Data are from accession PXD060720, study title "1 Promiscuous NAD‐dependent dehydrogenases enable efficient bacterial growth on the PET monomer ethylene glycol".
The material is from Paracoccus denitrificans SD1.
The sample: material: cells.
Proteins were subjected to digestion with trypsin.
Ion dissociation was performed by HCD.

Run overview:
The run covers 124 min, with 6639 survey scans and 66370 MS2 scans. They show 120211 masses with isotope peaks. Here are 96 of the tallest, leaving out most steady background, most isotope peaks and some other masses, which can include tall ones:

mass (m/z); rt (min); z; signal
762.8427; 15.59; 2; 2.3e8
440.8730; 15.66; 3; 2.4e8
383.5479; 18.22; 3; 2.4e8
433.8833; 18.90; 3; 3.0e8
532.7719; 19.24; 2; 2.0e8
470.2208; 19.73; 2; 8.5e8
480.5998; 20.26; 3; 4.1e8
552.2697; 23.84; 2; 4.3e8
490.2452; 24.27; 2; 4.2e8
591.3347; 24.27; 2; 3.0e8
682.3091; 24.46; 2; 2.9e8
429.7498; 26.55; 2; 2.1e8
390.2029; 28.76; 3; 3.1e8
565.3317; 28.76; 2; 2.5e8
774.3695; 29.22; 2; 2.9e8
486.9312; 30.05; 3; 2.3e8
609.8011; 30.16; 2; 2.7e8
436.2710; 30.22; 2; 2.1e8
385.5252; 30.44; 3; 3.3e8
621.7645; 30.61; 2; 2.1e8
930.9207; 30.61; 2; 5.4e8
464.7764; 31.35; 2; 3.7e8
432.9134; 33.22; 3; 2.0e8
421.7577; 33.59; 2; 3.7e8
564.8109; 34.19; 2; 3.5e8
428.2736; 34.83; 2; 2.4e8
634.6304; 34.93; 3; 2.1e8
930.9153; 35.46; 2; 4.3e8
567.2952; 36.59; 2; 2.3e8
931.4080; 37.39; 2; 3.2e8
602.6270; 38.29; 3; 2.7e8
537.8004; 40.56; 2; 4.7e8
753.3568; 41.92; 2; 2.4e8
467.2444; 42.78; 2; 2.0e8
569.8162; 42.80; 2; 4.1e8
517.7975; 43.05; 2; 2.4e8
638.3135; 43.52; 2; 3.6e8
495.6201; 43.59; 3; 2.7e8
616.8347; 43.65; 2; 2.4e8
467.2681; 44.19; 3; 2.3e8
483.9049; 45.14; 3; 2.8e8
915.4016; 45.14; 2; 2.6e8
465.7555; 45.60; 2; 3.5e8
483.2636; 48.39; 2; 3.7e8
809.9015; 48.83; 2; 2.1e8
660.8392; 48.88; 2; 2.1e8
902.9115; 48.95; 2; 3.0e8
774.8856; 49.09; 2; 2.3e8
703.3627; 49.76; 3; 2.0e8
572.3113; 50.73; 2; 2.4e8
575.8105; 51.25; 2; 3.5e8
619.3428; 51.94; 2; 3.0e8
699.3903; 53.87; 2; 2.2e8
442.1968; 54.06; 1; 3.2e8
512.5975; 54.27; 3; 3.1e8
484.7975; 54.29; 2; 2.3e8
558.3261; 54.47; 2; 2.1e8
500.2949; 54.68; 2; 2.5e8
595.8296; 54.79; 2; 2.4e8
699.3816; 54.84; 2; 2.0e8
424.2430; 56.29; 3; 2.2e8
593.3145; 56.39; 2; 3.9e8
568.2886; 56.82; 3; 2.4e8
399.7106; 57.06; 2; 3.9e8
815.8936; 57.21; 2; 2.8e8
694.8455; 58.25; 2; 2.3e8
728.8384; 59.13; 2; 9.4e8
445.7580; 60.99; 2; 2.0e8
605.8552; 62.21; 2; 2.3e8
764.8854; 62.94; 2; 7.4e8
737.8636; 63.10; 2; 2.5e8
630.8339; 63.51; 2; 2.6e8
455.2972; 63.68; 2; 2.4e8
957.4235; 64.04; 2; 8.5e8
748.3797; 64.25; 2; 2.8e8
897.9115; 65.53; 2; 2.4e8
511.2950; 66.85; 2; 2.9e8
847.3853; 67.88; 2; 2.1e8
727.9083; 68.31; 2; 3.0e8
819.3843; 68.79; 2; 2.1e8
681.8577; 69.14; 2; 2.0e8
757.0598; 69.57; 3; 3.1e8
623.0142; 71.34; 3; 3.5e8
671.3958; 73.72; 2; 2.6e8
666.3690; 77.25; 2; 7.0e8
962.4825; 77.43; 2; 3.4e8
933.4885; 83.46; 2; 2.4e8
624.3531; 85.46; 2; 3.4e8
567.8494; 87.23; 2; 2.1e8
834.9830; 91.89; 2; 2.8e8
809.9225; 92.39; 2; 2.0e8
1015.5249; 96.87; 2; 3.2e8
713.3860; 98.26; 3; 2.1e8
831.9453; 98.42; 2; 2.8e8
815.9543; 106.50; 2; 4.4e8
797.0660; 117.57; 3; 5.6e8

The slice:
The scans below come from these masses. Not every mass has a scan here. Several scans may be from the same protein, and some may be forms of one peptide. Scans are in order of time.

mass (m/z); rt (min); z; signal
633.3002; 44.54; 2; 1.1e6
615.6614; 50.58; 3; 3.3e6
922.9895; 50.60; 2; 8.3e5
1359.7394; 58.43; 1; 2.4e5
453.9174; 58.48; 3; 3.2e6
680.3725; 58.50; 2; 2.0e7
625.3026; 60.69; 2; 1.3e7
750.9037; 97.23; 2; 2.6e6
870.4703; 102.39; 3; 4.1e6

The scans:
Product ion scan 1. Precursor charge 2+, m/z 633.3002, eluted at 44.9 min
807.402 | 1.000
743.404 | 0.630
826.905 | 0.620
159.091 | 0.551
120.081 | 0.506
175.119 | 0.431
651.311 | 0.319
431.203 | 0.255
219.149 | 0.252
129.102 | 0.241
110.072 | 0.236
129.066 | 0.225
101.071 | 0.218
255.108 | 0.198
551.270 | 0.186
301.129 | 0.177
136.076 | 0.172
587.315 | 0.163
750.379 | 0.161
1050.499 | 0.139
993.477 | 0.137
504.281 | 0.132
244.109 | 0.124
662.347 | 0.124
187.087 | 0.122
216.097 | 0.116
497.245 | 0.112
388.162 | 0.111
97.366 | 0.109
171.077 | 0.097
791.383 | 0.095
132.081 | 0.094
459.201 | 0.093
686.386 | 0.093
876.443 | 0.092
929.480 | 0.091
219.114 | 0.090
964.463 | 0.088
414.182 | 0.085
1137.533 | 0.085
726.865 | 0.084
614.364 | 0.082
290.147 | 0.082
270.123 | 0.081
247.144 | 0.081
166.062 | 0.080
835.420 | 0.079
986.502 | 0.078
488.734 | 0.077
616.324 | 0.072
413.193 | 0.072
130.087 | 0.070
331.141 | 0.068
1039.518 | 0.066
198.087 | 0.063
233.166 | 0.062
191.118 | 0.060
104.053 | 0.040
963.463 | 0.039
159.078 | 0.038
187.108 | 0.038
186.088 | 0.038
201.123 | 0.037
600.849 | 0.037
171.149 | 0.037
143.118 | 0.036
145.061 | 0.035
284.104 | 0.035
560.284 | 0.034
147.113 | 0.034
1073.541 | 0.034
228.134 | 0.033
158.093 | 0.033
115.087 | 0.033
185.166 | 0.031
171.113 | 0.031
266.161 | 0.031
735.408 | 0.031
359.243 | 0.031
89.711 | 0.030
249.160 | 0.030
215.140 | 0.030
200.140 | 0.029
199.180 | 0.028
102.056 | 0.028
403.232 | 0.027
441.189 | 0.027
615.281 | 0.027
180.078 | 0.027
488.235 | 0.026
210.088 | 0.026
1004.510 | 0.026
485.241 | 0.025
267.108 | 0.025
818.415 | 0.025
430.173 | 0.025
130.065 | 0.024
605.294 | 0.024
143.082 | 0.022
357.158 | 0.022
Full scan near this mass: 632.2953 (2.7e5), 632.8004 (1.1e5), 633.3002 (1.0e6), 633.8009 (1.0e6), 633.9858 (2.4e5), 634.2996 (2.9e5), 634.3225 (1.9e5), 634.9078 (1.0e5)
Assigned peaks:
175.119 → y1 +R
290.147 → y2 +D
403.232 → y3 +L
504.281 → y4 +T
651.311 → y5 +M[+15.9949]
750.379 → y6 +V
807.402 → y7 +G
993.477 → y8 +W
497.245 → y8^2
1050.499 → y9 +G
1137.533 → y10 +S
129.066 → b2 +GA
216.097 → b3 +S
459.201 → b5 +GW
615.281 → b7 +GV
158.093 → y1-NH3
587.315 → y5-CH4SO
686.386 → y6-CH4SO
743.404 → y7-CH4SO
929.480 → y8-CH4SO
488.235 → y8-H2O^2
488.734 → y8-NH3^2
986.502 → y9-CH4SO
1073.541 → y10-CH4SO
198.087 → b3-H2O
255.108 → b4-H2O
441.189 → b5-H2O
101.071 → a2
431.203 → a5
301.129 → GWG internal
331.141 → SGW internal
388.162 → SGWG internal
104.053 → Imm-M
159.091 → Imm-W
Candidates:
1. GASGWGVM[+15.9949]TLDR | very strong, 99%

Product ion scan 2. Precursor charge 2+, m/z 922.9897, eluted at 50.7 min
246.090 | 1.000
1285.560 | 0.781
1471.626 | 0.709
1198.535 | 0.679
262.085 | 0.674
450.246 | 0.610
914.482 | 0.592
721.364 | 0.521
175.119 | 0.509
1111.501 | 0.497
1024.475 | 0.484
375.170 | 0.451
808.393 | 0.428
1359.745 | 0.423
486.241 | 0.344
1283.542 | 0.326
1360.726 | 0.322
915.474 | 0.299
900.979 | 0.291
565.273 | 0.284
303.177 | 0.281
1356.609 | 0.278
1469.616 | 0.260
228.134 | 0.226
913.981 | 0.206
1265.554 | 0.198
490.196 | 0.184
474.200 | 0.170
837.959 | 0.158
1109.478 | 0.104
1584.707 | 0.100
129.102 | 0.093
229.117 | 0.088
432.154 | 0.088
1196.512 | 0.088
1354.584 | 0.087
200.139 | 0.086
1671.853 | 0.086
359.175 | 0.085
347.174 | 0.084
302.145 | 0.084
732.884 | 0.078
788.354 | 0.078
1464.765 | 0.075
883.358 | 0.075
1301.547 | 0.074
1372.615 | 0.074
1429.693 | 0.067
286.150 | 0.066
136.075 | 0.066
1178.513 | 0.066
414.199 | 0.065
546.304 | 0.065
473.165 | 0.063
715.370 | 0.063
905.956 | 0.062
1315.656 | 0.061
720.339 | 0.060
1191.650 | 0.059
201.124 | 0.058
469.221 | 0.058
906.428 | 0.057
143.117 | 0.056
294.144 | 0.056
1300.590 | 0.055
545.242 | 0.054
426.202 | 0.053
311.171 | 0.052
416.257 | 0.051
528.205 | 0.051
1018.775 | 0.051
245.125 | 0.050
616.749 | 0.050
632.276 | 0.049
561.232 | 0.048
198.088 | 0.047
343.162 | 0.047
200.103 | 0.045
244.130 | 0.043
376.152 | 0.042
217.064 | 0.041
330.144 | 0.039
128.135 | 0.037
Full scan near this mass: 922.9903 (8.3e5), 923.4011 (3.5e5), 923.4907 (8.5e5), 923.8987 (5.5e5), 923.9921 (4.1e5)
Assigned peaks:
175.119 → y1 +R
303.177 → y2 +Q
416.257 → y3 +L
1191.650 → y11
1359.745 → y13 +PA
330.144 → b4
486.241 → b5 +R
1429.693 → b15
715.370 → b15^2
286.150 → y2-NH3
546.304 → y4-NH3
198.088 → b2-H2O
469.221 → b5-NH3
565.273 → b6-H2O
245.125 → a3
302.145 → a4
913.981 → precursor-H2O^2
914.482 → precursor-NH3^2
244.130 → TAA internal
Candidates:
1. NTGGRPAGSITAAQFLQR | strong, 90%
Another precursor seems to contribute: M[+15.9949]NIDASSSTDSGVDFGAR (2+, m/z 923.40): b2 262.085, b3 375.170, y4 450.246, b4 490.196, b5 561.232, y7 721.364, y8 808.393, y10 1024.475, y11 1111.501, y12 1198.535, y13 1285.560, y14 1356.609, y15 1471.626, y16 1584.707

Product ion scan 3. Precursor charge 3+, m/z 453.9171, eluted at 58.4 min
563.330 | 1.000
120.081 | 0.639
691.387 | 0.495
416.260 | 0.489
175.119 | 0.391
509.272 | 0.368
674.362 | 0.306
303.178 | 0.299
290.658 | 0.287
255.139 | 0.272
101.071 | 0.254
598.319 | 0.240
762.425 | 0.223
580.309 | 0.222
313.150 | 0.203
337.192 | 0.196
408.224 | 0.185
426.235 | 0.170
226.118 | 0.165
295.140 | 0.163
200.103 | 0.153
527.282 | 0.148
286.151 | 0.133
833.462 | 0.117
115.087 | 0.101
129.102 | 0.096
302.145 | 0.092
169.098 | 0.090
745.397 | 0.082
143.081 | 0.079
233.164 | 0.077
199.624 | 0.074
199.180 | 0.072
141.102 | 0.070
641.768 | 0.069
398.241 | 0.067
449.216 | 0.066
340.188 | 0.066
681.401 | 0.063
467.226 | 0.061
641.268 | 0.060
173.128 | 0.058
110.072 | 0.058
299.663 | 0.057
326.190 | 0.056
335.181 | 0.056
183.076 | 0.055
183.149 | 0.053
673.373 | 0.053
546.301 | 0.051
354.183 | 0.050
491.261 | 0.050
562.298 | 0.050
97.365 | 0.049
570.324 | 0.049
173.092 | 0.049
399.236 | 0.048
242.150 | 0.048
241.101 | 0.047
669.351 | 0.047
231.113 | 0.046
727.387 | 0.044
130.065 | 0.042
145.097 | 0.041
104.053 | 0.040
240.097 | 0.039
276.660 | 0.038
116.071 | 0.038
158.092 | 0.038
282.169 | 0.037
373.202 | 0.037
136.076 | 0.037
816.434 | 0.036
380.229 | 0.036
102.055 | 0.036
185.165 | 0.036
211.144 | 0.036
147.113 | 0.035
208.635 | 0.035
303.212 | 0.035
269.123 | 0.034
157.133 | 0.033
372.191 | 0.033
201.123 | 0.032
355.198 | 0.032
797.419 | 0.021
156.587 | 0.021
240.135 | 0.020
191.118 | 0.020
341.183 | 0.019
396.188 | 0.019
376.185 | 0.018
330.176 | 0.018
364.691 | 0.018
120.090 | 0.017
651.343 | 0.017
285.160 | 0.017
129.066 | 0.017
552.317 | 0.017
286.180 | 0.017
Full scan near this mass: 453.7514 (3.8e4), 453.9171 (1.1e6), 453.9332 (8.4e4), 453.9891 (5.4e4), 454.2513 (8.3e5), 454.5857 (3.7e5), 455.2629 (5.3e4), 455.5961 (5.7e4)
Against scan 2, the neutral mass is about 485.24 Da lighter. Recurring here: scan 2's y1, y2 and y3.
Assigned peaks:
175.119 → y1 +R
303.178 → y2 +Q
416.260 → y3 +L
208.635 → y3^2
563.330 → y4 +F
282.169 → y4^2
691.387 → y5 +Q
762.425 → y6 +A
833.462 → y7 +A
169.098 → b2 +PA
226.118 → b3 +G
313.150 → b4 +S
426.235 → b5 +I
527.282 → b6 +T
598.319 → b7 +A
669.351 → b8 +A
797.419 → b9 +Q
158.092 → y1-NH3
286.151 → y2-NH3
399.236 → y3-NH3
546.301 → y4-NH3
674.362 → y5-NH3
745.397 → y6-NH3
373.202 → y6-NH3^2
816.434 → y7-NH3
295.140 → b4-H2O
408.224 → b5-H2O
509.272 → b6-H2O
580.309 → b7-H2O
651.343 → b8-H2O
141.102 → a2
398.241 → a5
570.324 → a7
115.087 → AA-CO internal
129.066 → AG internal
143.081 → AA internal
145.097 → TA-CO internal
173.092 → TA internal
173.128 → SI-CO internal
200.103 → AQ internal
201.123 → SI internal
242.150 → LQ internal
372.191 → TAAQ internal
101.071 → Imm-Q
120.081 → Imm-F
Candidates:
1. PAGSITAAQFLQR | very strong, 99%

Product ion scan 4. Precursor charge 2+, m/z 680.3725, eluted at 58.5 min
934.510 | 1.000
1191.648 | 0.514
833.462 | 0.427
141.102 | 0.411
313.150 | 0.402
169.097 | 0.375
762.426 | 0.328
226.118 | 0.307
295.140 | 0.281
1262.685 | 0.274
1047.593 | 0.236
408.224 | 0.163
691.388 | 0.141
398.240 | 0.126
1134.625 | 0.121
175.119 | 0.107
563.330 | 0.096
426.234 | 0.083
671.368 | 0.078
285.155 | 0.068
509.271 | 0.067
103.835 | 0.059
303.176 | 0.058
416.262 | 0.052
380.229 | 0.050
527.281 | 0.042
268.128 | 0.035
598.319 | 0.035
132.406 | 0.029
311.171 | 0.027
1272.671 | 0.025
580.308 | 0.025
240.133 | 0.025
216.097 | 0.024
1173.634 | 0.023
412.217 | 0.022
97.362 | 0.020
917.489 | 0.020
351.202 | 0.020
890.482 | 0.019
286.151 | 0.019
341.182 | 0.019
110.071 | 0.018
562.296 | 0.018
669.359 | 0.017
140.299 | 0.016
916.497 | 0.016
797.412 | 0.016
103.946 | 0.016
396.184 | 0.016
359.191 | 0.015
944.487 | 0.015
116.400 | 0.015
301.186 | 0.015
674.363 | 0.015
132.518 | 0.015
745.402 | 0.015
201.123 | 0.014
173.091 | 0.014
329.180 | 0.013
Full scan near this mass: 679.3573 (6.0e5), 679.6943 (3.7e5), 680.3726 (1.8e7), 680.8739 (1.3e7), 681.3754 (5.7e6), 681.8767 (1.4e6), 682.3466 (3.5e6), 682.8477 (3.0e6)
The same neutral mass as scan 3, at another charge and at about the same time. The peaks in common include scan 3's b9, y1, y2, y3, y4, y5, y6 and y7.
Assigned peaks:
175.119 → y1 +R
303.176 → y2 +Q
416.262 → y3 +L
563.330 → y4 +F
691.388 → y5 +Q
762.426 → y6 +A
833.462 → y7 +A
934.510 → y8 +T
1047.593 → y9 +I
1134.625 → y10 +S
1191.648 → y11 +G
1262.685 → y12 +A
169.097 → b2 +PA
226.118 → b3 +G
313.150 → b4 +S
426.234 → b5 +I
527.281 → b6 +T
598.319 → b7 +A
669.359 → b8 +A
797.412 → b9 +Q
944.487 → b10 +F
286.151 → y2-NH3
674.363 → y5-NH3
745.402 → y6-NH3
916.497 → y8-H2O
917.489 → y8-NH3
1173.634 → y11-H2O
295.140 → b4-H2O
408.224 → b5-H2O
509.271 → b6-H2O
580.308 → b7-H2O
141.102 → a2
285.155 → a4
398.240 → a5
671.368 → precursor-H2O^2
173.091 → TA internal
201.123 → SI internal
216.097 → AGS internal
329.180 → AGSI internal
359.191 → GSIT internal
Candidates:
1. PAGSITAAQFLQR | very strong, 99%

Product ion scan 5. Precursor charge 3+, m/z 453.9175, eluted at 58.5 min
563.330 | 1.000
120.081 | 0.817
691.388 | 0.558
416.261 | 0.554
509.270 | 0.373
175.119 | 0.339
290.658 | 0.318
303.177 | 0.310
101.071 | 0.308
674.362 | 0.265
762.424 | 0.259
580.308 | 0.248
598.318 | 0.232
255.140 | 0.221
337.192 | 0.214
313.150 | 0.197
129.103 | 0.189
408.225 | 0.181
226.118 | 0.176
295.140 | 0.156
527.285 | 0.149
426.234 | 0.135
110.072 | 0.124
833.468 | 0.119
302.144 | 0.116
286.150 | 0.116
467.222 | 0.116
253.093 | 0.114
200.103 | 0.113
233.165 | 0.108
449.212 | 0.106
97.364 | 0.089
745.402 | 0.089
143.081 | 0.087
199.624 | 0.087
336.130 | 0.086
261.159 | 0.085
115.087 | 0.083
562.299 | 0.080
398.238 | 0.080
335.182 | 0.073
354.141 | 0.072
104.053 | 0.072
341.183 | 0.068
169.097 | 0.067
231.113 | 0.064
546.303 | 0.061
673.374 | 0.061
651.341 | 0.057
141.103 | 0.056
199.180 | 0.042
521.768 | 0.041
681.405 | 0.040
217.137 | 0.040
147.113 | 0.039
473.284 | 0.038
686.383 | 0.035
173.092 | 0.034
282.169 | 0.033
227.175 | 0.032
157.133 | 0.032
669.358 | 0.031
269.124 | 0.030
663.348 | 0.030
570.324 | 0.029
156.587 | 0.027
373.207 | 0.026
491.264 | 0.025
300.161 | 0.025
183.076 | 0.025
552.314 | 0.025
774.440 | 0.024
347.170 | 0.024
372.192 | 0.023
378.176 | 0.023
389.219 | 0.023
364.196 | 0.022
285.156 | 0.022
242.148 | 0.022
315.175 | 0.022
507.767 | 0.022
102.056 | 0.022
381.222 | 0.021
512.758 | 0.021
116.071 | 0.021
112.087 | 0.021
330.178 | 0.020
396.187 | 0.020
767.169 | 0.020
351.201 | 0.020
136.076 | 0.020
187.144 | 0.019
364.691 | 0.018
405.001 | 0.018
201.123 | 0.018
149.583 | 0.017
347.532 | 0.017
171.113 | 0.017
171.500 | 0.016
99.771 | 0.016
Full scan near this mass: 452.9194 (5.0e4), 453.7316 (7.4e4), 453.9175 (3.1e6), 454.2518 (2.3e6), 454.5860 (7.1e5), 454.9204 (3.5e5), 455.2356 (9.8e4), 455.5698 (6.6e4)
Same neutral mass as scan 4, in a different charge state and at about the same time. The peaks in common include scan 4's b8, y1, y2, y3, y4, y5, y6 and y7.
Assigned peaks:
175.119 → y1 +R
303.177 → y2 +Q
416.261 → y3 +L
563.330 → y4 +F
282.169 → y4^2
691.388 → y5 +Q
762.424 → y6 +A
833.468 → y7 +A
169.097 → b2 +PA
226.118 → b3 +G
313.150 → b4 +S
426.234 → b5 +I
527.285 → b6 +T
598.318 → b7 +A
669.358 → b8 +A
286.150 → y2-NH3
546.303 → y4-NH3
674.362 → y5-NH3
745.402 → y6-NH3
373.207 → y6-NH3^2
295.140 → b4-H2O
408.225 → b5-H2O
509.270 → b6-H2O
580.308 → b7-H2O
651.341 → b8-H2O
141.103 → a2
285.156 → a4
398.238 → a5
570.324 → a7
115.087 → AA-CO internal
143.081 → AA internal
173.092 → TA internal
200.103 → AQ internal
201.123 → SI internal
233.165 → FL-CO internal
242.148 → LQ internal
261.159 → FL internal
347.170 → AQF internal
389.219 → QFL internal
101.071 → Imm-Q
112.087 → Imm-R-NH3
120.081 → Imm-F
Candidates:
1. PAGSITAAQFLQR | very strong, 99%

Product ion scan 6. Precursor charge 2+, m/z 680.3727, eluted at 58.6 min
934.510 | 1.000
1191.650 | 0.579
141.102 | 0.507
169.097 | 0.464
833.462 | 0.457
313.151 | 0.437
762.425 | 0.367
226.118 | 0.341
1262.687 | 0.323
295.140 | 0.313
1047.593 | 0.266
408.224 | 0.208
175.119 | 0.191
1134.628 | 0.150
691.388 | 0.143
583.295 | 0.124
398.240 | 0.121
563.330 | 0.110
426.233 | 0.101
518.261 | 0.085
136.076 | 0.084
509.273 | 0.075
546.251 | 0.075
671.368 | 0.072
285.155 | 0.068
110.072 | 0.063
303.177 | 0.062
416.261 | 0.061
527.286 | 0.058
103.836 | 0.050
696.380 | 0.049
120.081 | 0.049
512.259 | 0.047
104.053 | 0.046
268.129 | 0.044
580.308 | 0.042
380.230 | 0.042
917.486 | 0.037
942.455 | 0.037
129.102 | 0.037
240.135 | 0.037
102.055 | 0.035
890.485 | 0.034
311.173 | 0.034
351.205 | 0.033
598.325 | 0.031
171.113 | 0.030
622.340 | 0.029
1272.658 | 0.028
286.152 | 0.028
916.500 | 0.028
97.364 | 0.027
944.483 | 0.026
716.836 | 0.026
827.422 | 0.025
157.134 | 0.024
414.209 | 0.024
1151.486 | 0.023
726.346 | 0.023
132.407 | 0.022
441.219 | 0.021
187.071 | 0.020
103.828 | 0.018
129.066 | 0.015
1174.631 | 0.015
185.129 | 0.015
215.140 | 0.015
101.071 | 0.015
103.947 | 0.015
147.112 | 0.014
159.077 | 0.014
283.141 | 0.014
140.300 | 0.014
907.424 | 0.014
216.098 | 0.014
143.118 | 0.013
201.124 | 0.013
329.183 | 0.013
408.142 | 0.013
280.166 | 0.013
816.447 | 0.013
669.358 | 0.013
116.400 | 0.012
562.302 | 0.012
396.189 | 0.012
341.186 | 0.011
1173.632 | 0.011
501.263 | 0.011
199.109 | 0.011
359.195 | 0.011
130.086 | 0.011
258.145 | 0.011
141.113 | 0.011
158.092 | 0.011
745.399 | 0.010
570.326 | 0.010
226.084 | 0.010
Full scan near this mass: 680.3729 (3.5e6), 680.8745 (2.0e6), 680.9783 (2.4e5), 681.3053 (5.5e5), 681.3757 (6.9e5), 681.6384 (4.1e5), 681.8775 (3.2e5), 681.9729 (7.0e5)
Same neutral mass as scan 5, in a different charge state and at about the same time. The peaks in common include scan 5's b8, y1, y2, y3, y4, y5, y6 and y7.
Assigned peaks:
175.119 → y1 +R
303.177 → y2 +Q
416.261 → y3 +L
563.330 → y4 +F
691.388 → y5 +Q
762.425 → y6 +A
833.462 → y7 +A
934.510 → y8 +T
1047.593 → y9 +I
1134.628 → y10 +S
1191.650 → y11 +G
1262.687 → y12 +A
169.097 → b2 +PA
226.118 → b3 +G
313.151 → b4 +S
426.233 → b5 +I
527.286 → b6 +T
598.325 → b7 +A
669.358 → b8 +A
944.483 → b10 +QF
158.092 → y1-NH3
286.152 → y2-NH3
745.399 → y6-NH3
916.500 → y8-H2O
917.486 → y8-NH3
1173.632 → y11-H2O
1174.631 → y11-NH3
295.140 → b4-H2O
408.224 → b5-H2O
509.273 → b6-H2O
580.308 → b7-H2O
141.102 → a2
285.155 → a4
398.240 → a5
570.326 → a7
671.368 → precursor-H2O^2
129.066 → AG internal
201.124 → SI internal
215.140 → IT internal
216.098 → AGS internal
240.135 → GSI-H2O internal
258.145 → GSI internal
329.183 → AGSI internal
359.195 → GSIT internal
101.071 → Imm-Q
120.081 → Imm-F
Candidates:
1. PAGSITAAQFLQR | very strong, 99%

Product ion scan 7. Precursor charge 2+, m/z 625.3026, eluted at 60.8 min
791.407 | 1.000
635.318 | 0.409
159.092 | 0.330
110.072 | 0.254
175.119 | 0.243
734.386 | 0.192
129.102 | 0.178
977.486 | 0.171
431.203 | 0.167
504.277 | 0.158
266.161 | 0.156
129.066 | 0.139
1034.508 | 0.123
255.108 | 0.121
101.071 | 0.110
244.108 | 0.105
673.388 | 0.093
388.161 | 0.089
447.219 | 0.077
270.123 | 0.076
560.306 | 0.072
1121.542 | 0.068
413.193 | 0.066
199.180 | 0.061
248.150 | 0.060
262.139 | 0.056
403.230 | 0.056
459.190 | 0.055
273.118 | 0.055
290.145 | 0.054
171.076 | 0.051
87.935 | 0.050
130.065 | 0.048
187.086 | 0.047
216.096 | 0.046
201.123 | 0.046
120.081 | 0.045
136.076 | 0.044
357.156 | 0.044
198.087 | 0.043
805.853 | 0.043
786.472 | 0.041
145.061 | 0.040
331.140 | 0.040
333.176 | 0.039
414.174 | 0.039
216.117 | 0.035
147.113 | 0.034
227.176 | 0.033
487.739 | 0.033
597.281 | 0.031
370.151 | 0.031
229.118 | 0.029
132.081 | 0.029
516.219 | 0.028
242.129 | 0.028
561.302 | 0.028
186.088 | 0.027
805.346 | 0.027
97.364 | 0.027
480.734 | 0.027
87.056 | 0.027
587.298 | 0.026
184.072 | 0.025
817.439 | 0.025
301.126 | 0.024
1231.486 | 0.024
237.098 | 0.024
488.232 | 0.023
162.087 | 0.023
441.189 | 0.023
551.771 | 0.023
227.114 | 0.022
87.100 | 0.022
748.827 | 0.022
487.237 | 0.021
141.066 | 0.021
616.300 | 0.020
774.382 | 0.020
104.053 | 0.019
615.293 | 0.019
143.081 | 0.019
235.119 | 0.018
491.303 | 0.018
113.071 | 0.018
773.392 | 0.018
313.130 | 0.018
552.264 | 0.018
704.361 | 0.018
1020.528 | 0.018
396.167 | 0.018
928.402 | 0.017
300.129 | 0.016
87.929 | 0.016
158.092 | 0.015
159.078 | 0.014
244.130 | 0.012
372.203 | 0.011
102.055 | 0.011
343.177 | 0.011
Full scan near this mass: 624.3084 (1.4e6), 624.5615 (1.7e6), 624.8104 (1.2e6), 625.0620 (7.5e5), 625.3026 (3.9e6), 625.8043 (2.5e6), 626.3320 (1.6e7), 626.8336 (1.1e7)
Relative to scan 1, the neutral mass is about 16.00 Da lighter. Shared peaks include scan 1's b2, b3, b7, y1, y2, y3 and y4. Moved by the same mass: scan 1's y5 to 635.318, y6 to 734.386, y7 to 791.407, y8 to 977.486, y9 to 1034.508.
Assigned peaks:
175.119 → y1 +R
290.145 → y2 +D
403.230 → y3 +L
504.277 → y4 +T
635.318 → y5 +M
734.386 → y6 +V
791.407 → y7 +G
977.486 → y8 +W
1034.508 → y9 +G
1121.542 → y10 +S
129.066 → b2 +GA
216.096 → b3 +S
273.118 → b4 +G
516.219 → b6 +WG
615.293 → b7 +V
158.092 → y1-NH3
773.392 → y7-H2O
774.382 → y7-NH3
480.734 → y8-NH3^2
552.264 → y10-H2O^2
198.087 → b3-H2O
255.108 → b4-H2O
441.189 → b5-H2O
597.281 → b7-H2O
101.071 → a2
616.300 → precursor-H2O^2
141.066 → AS-H2O internal
145.061 → SG internal
159.078 → AS internal
201.123 → LD-CO internal
229.118 → LD internal
244.108 → GW internal
313.130 → SGW-H2O internal
331.140 → SGW internal
343.177 → WGV internal
388.161 → SGWG internal
104.053 → Imm-M
159.092 → Imm-W
Candidates:
1. GASGWGVMTLDR | very strong, 99%
Another precursor seems to contribute: HKPTFTPHMDMGDNVIIINADK (4+, m/z 624.31): y1 147.113, y2 262.139, b2 266.161, y3 333.176, y4 447.219, y5 560.306, y6 673.388, y7 786.472

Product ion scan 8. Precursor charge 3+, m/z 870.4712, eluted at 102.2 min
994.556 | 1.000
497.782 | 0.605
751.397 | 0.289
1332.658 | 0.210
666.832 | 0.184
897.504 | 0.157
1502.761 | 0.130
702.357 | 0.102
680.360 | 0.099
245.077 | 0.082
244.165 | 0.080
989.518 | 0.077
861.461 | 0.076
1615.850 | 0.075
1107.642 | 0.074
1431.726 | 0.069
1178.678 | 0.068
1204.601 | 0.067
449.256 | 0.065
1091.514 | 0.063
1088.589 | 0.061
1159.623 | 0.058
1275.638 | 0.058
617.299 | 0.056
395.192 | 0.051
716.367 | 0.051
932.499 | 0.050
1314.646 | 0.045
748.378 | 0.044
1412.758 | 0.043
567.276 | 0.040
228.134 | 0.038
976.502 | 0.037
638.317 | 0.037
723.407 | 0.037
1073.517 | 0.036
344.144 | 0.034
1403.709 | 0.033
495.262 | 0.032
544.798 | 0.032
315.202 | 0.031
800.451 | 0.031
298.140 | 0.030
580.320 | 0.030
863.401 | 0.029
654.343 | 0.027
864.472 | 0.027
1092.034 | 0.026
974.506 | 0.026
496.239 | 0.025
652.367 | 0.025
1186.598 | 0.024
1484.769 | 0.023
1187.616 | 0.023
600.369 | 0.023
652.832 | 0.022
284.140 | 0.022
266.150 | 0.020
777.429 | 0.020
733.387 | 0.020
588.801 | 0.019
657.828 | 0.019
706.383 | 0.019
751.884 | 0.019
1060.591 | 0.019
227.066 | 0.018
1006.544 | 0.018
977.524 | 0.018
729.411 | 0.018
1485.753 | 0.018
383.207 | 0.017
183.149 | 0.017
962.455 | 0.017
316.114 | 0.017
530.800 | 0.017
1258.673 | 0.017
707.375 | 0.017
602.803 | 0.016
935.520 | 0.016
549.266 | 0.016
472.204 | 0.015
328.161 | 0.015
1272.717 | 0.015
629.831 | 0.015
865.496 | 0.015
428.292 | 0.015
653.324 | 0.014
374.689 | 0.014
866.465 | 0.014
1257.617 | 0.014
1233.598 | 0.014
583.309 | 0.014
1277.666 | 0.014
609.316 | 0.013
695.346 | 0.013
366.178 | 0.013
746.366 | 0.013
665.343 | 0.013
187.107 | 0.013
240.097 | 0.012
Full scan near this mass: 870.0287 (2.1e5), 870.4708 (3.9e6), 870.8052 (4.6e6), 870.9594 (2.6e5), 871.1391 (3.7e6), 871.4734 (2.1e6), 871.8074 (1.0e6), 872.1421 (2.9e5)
Assigned peaks:
244.165 → y2 +PK
315.202 → y3 +A
600.369 → y6 +TAL
729.411 → y7 +E
800.451 → y8 +A
897.504 → y9 +P
449.256 → y9^2
994.556 → y10 +P
497.782 → y10^2
1107.642 → y11 +L
1178.678 → y12 +A
245.077 → b2 +ED
344.144 → b3 +V
863.401 → b7
1091.514 → b9 +LD
1204.601 → b10 +I
602.803 → b10^2
1275.638 → b11 +A
638.317 → b11^2
1332.658 → b12 +G
666.832 → b12^2
1431.726 → b13 +V
716.367 → b13^2
1502.761 → b14 +A
751.884 → b14^2
1615.850 → b15 +L
977.524 → y10-NH3
865.496 → y18-NH3^2
227.066 → b2-H2O
1186.598 → b10-H2O
1257.617 → b11-H2O
1314.646 → b12-H2O
657.828 → b12-H2O^2
864.472 → precursor-H2O^3
228.134 → AGV internal
266.150 → PPA internal
284.140 → PW internal
298.140 → PAE internal
366.178 → HLD internal
383.207 → VPW internal
395.192 → PPAE internal
496.239 → PPAET internal
567.276 → PPAETA internal
583.309 → PAETAL internal
748.378 → PWVHLD internal
Candidates:
1. EDVPWVHLDIAGVALPPAETALAPK | very strong, 99%

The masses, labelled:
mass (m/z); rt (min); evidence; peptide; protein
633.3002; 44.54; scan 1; GASGWGVM[+15.9949]TLDR; pepA
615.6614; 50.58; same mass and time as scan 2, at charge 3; NTGGRPAGSITAAQFLQR; pepA
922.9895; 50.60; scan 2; NTGGRPAGSITAAQFLQR; pepA
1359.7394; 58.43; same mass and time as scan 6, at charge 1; PAGSITAAQFLQR; pepA
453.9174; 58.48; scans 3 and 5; PAGSITAAQFLQR; pepA
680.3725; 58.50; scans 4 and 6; PAGSITAAQFLQR; pepA
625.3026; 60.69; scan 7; GASGWGVMTLDR; pepA
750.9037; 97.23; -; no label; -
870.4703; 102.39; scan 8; EDVPWVHLDIAGVALPPAETALAPK; pepA

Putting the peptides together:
- Scans 1, 2, 3, 4, 5, 6, 7 and 8: 4 peptides of Probable cytosol aminopeptidase (pepA, A1B0H0). These scans cover residues 466-483 and 487-523 of its 533 residues.